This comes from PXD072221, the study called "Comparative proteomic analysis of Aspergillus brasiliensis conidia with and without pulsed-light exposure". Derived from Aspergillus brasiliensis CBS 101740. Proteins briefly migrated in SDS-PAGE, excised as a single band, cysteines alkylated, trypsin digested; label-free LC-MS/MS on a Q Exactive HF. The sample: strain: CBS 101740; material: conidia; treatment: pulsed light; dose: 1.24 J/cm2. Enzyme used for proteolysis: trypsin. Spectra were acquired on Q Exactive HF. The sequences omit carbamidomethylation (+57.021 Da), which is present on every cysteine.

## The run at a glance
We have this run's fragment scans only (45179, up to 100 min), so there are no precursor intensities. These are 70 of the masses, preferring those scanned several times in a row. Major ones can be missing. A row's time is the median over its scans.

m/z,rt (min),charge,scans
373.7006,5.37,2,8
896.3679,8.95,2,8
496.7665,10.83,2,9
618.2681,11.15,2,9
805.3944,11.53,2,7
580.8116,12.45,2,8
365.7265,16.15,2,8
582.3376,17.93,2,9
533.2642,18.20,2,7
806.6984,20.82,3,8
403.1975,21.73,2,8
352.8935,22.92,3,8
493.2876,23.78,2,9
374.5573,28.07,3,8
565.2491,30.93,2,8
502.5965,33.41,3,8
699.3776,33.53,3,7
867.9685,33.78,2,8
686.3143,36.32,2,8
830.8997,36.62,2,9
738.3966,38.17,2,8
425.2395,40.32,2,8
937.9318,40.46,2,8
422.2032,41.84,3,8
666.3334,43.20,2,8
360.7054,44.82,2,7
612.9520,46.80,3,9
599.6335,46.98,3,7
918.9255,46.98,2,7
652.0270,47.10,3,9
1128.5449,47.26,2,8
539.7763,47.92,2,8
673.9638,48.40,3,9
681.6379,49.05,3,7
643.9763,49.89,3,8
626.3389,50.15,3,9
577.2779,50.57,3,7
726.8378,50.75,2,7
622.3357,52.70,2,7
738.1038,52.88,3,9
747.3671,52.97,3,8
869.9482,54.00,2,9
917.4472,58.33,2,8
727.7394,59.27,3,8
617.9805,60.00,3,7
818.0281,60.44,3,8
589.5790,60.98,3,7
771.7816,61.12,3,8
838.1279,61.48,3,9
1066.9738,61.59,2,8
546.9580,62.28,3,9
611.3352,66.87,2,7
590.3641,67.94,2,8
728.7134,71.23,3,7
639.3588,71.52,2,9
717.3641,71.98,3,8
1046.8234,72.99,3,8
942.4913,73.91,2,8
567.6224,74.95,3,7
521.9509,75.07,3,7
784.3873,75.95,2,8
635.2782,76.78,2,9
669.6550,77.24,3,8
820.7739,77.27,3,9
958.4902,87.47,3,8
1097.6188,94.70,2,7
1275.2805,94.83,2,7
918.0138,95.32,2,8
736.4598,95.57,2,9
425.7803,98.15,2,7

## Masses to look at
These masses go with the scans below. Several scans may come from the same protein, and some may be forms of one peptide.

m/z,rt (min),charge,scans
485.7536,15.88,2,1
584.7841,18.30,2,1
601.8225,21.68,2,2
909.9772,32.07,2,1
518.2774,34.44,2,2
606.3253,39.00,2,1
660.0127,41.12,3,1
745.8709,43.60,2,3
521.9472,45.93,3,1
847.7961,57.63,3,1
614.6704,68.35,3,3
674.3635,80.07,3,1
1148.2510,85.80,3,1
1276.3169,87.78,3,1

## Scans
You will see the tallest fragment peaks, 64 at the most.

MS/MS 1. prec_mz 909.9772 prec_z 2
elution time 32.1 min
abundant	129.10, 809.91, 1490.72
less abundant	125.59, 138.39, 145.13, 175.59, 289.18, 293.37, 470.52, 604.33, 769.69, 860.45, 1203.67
Peak assignments: 129.10 -> y1-H2O | 289.18 -> y3 | 604.33 -> y6 | 809.91 -> y17^2+ | 860.45 -> y18^2+ | 1203.67 -> y13 | 1490.72 -> y16
Interpretation: VTKGDDSGATVALSVEAAK, 0.90

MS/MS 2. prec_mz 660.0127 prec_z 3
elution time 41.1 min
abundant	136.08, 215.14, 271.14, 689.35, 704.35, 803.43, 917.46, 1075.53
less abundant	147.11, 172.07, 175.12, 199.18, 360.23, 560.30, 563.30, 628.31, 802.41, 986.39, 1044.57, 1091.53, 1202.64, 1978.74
Peak assignments: 136.08 -> imm. Y | 147.11 -> y1 | 172.07 -> b2 | 271.14 -> b3 | 704.35 -> y6 | 803.43 -> y7 | 1044.57 -> y10 | 1202.64 -> y12
Interpretation: NGVDYVKGTGALVDQNTVK, 0.90
Further peaks fit a co-eluting peptide: ELSADLEAEGGVK, 2+, precursor 659.33. Ions: 360.23 -> y4 | 560.30 -> y6 | 689.35 -> y7 | 917.46 -> y9 | 1075.53 -> y11

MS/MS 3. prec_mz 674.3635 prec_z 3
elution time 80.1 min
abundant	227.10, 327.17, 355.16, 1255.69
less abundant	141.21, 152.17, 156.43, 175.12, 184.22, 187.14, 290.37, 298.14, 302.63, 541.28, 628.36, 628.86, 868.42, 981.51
Peak assignments: no assignments
Interpretation: unknown

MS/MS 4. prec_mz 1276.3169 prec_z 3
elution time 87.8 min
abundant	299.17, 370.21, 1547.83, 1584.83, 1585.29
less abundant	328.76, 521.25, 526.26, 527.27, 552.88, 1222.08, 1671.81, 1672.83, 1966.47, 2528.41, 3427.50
Peak assignments: 299.17 -> b3 | 370.21 -> b4 | 521.25 -> y5 | 1671.81 -> y31^2+
Interpretation: ALNALSSPLFEELNDALTTYDTDKDIGAIVITGSEK at M+2, 0.35; or ALNALSSPLFEELN[Deamidated]DALTTYDTDKDIGAIVITGSEK at M+1, 0.25; or anything else, 0.40

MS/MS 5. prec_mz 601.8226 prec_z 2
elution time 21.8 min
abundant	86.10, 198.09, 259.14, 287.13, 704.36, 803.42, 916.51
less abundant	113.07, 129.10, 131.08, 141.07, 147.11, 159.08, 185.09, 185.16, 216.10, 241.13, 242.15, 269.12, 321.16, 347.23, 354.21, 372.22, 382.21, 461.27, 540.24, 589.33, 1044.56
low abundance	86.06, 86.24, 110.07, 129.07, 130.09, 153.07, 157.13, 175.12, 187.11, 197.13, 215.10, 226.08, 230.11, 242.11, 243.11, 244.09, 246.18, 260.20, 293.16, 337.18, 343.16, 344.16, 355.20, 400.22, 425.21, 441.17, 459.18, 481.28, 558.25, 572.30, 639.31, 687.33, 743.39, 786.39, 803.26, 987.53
Compared with scan 2, this peptide measures about 775.39 Da lighter. Recurring here: scan 2's y1, y6, y7 and y10.
Peak assignments: 86.10 -> imm. L/I | 129.07 -> int GA | 129.10 -> y1-H2O | 130.09 -> y1-NH3 | 131.08 -> a2 | 141.07 -> b2-H2O | 147.11 -> y1 | 159.08 -> b2 | 187.11 -> int VD-CO | 198.09 -> b3-H2O | 215.10 -> int VD | 216.10 -> b3 | 230.11 -> int TGA | 242.15 -> int GAL | 243.11 -> int QN | 244.09 -> int DQ | 246.18 -> y2 | 259.14 -> a4 | 269.12 -> b4-H2O | 287.13 -> b4 | 343.16 -> int VDQ | 344.16 -> int QNT | 347.23 -> y3 | 372.22 -> a5 | 382.21 -> b5-H2O | 400.22 -> b5 | 459.18 -> int DQNT | 461.27 -> y4 | 481.28 -> b6-H2O | 572.30 -> y5-NH3 | 589.33 -> y5 | 687.33 -> y6-NH3 | 704.36 -> y6 | 786.39 -> y7-NH3 | 803.42 -> y7 | 916.51 -> y8 | 1044.56 -> y10
Interpretation: GTGALVDQNTVK, 0.99

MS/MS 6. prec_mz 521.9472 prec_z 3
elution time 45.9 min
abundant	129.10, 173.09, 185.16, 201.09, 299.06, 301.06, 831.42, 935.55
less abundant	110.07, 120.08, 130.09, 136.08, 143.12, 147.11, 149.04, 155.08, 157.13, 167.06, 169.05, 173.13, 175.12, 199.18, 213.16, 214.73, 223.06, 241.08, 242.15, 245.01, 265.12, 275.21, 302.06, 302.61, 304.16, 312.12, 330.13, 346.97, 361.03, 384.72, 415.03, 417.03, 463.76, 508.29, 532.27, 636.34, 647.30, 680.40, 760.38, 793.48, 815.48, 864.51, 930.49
Peak assignments: 129.10 -> y1-H2O | 130.09 -> y1-NH3 | 136.08 -> imm. Y | 147.11 -> y1 | 173.09 -> a2 | 201.09 -> b2 | 242.15 -> int AVA | 275.21 -> y2 | 312.12 -> b3-H2O | 330.13 -> b3 | 680.40 -> y5 | 793.48 -> y6 | 864.51 -> y7 | 935.55 -> y8
Interpretation: AEEEAVAAIEYIKK, 0.99

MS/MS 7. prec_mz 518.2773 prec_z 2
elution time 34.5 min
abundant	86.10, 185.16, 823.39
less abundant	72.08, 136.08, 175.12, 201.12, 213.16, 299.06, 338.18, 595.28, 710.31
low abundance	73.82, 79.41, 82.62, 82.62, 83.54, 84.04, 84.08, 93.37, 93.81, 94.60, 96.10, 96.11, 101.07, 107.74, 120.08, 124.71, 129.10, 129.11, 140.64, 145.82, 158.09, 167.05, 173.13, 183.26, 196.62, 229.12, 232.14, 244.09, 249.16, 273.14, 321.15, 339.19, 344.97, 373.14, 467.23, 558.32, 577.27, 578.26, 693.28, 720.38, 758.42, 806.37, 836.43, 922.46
Peak assignments: 72.08 -> imm. V | 84.04 -> imm. E-H2O | 86.10 -> imm. L/I | 101.07 -> imm. Q | 129.11 -> imm. R | 136.08 -> imm. Y | 158.09 -> y1-NH3 | 175.12 -> y1 | 185.16 -> a2 | 201.12 -> int ID-CO | 213.16 -> b2 | 229.12 -> int ID | 244.09 -> int DQ | 321.15 -> y2-NH3 | 338.18 -> y2 | 373.14 -> int DQE | 467.23 -> y3 | 577.27 -> y4-H2O | 578.26 -> y4-NH3 | 595.28 -> y4 | 693.28 -> y5-NH3 | 710.31 -> y5 | 806.37 -> y6-NH3 | 823.39 -> y6 | 922.46 -> y7
Interpretation: LVIDQEYR, 0.99

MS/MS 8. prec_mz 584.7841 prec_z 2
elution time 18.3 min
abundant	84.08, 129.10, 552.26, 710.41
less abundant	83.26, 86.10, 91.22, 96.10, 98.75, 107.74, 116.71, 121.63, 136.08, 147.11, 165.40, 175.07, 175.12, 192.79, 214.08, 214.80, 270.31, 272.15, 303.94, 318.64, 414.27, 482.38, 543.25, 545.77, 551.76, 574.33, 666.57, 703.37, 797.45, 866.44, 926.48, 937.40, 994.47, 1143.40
Peak assignments: 86.10 -> imm. L/I | 136.08 -> imm. Y | 175.07 -> b2 | 175.12 -> y1 | 214.08 -> b3-H2O | 574.33 -> y5 | 703.37 -> y6 | 866.44 -> y7
Interpretation: SSGAYEQSLAR, 0.90

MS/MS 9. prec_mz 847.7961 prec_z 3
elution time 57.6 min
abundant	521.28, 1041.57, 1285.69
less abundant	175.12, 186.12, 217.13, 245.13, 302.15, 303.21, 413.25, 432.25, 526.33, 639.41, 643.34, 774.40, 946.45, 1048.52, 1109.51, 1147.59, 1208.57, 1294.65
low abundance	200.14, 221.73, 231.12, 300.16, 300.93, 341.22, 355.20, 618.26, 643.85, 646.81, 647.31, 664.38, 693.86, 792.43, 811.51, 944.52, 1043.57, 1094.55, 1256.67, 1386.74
Peak assignments: 175.12 -> y1 | 186.12 -> b2 | 217.13 -> int PF-CO | 245.13 -> int PF | 300.16 -> b3 | 302.15 -> int FPG | 303.21 -> y2 | 341.22 -> int NIL | 413.25 -> b4 | 432.25 -> y3 | 521.28 -> y9^2+ | 526.33 -> b5 | 639.41 -> b6 | 643.34 -> y11^2+ | 693.86 -> y12^2+ | 774.40 -> y6 | 811.51 -> b8 | 944.52 -> y8 | 1041.57 -> y9 | 1256.67 -> b13 | 1285.69 -> y11 | 1386.74 -> y12
Interpretation: GKNILIATGSEATPFPGLNIDEKR, 0.99

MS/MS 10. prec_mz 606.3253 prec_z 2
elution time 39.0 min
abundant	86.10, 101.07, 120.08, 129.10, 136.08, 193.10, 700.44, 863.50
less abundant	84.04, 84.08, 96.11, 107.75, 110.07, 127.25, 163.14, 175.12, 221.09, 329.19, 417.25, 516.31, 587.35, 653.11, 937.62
Peak assignments: 84.04 -> imm. Q-NH3 | 84.08 -> imm. K-NH3 | 86.10 -> imm. L/I | 101.07 -> imm. Q | 129.10 -> y1-H2O | 136.08 -> imm. Y | 193.10 -> a2 | 221.09 -> b2 | 329.19 -> y3-NH3 | 417.25 -> y4 | 516.31 -> y5 | 587.35 -> y6 | 700.44 -> y7 | 863.50 -> y8
Interpretation: GYQYLAVAQAK, 0.99

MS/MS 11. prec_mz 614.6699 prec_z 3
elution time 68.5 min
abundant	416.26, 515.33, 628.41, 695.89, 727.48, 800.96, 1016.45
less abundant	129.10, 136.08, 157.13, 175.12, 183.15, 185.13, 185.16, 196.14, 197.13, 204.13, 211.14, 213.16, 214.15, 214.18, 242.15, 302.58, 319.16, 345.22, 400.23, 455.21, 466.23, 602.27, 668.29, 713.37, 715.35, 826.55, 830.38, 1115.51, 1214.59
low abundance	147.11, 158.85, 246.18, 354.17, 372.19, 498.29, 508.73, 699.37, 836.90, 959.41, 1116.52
Peak assignments: 157.13 -> int AI-CO | 175.12 -> y1 | 185.13 -> int AI | 185.16 -> int VL-CO | 213.16 -> int VL | 242.15 -> int AIG | 345.22 -> y3 | 354.17 -> b4-H2O | 372.19 -> b4 | 416.26 -> y4 | 498.29 -> y5-NH3 | 508.73 -> b10^2+ | 515.33 -> y5 | 602.27 -> b6 | 628.41 -> y6 | 715.35 -> b7 | 727.48 -> y7 | 826.55 -> y8 | 830.38 -> b8 | 1016.45 -> b10 | 1115.51 -> b11 | 1214.59 -> b12
Interpretation: GGKEETLDADVVLVAIGR, 0.99

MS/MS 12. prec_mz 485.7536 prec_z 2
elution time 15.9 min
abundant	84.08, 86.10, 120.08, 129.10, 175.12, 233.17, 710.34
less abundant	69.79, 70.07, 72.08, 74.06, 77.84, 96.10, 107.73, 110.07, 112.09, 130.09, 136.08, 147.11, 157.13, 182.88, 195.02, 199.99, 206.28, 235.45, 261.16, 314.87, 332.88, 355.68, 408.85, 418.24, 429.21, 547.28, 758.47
Peak assignments: 84.08 -> imm. K-NH3 | 86.10 -> imm. L/I | 112.09 -> imm. R-NH3 | 120.08 -> imm. F | 136.08 -> imm. Y | 175.12 -> y1 | 233.17 -> a2 | 261.16 -> b2 | 355.68 -> y5^2+ | 418.24 -> y3 | 429.21 -> y6^2+ | 547.28 -> y4 | 710.34 -> y5
Interpretation: LFYEKDR, 0.85; or anything else, 0.15

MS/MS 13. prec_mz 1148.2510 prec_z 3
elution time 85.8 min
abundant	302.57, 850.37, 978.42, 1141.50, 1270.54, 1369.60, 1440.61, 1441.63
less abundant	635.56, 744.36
Peak assignments: 850.37 -> y7 | 978.42 -> y9 | 1141.50 -> y10 | 1270.54 -> y11 | 1369.60 -> y12
Interpretation: ILGVHIIGPNAGEMIAEATLAVEYGASCEDIAR at M+2, 0.60; or anything else, 0.40

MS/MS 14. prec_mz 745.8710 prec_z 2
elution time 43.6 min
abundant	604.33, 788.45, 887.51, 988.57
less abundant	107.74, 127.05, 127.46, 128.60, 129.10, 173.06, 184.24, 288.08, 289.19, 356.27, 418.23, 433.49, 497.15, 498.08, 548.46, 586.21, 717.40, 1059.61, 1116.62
Peak assignments: 129.10 -> y1-H2O | 173.06 -> b2 | 288.08 -> b3 | 289.19 -> y3 | 418.23 -> y4 | 586.21 -> b7-H2O | 604.33 -> y6 | 788.45 -> y8 | 887.51 -> y9 | 988.57 -> y10 | 1059.61 -> y11 | 1116.62 -> y12
Interpretation: GDDSGATVALSVEAAK, 0.99

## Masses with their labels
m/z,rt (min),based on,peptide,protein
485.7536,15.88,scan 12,LFYEKDR,SnoaL-like domain-containing protein (A0A1L9U612)
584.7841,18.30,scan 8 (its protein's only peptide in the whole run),SSGAYEQSLAR,CobW/HypB/UreG nucleotide-binding domain-containing protein (A0A1L9UYC0) (rests on one peptide)
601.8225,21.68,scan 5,GTGALVDQNTVK,Dihydrolipoyl dehydrogenase (A0A1L9UMB4)
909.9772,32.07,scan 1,VTKGDDSGATVALSVEAAK,Dihydrolipoyl dehydrogenase (A0A1L9UMB4)
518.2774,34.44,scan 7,LVIDQEYR,Dihydrolipoyl dehydrogenase (A0A1L9UMB4)
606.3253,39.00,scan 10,GYQYLAVAQAK,SnoaL-like domain-containing protein (A0A1L9U612)
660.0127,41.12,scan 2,NGVDYVKGTGALVDQNTVK,Dihydrolipoyl dehydrogenase (A0A1L9UMB4)
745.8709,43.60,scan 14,GDDSGATVALSVEAAK,Dihydrolipoyl dehydrogenase (A0A1L9UMB4)
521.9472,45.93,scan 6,AEEEAVAAIEYIKK,Dihydrolipoyl dehydrogenase (A0A1L9UMB4)
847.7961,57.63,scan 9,GKNILIATGSEATPFPGLNIDEKR,Dihydrolipoyl dehydrogenase (A0A1L9UMB4)
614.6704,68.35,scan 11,GGKEETLDADVVLVAIGR,Dihydrolipoyl dehydrogenase (A0A1L9UMB4)
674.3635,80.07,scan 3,unlabelled,-
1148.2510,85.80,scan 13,ILGVHIIGPNAGEMIAEATLAVEYGASCEDIAR at M+2 (uncertain),"Dihydrolipoyl dehydrogenase (A0A1L9UMB4), if the peptide is right"
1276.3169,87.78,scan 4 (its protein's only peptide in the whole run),ALNALSSPLFEELNDALTTYDTDKDIGAIVITGSEK at M+2 (only a guess),"Probable enoyl-CoA hydratase, mitochondrial (A0A1L9UXR2), if the peptide is right (rests on one peptide)"

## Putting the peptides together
- Scans 1, 2, 5, 6, 7, 9, 11 and 14: 8 peptides of Dihydrolipoyl dehydrogenase (ASPBRDRAFT_195411, A0A1L9UMB4). These scans cover residues 152-170, 183-206, 285-321, 343-350 and 372-385 of its 514 residues. Scan 13 may belong here too.
- Scans 10 and 12: 2 peptides of SnoaL-like domain-containing protein (ASPBRDRAFT_34423, A0A1L9U612). These scans cover residues 151-157 and 180-190 of its 237 residues.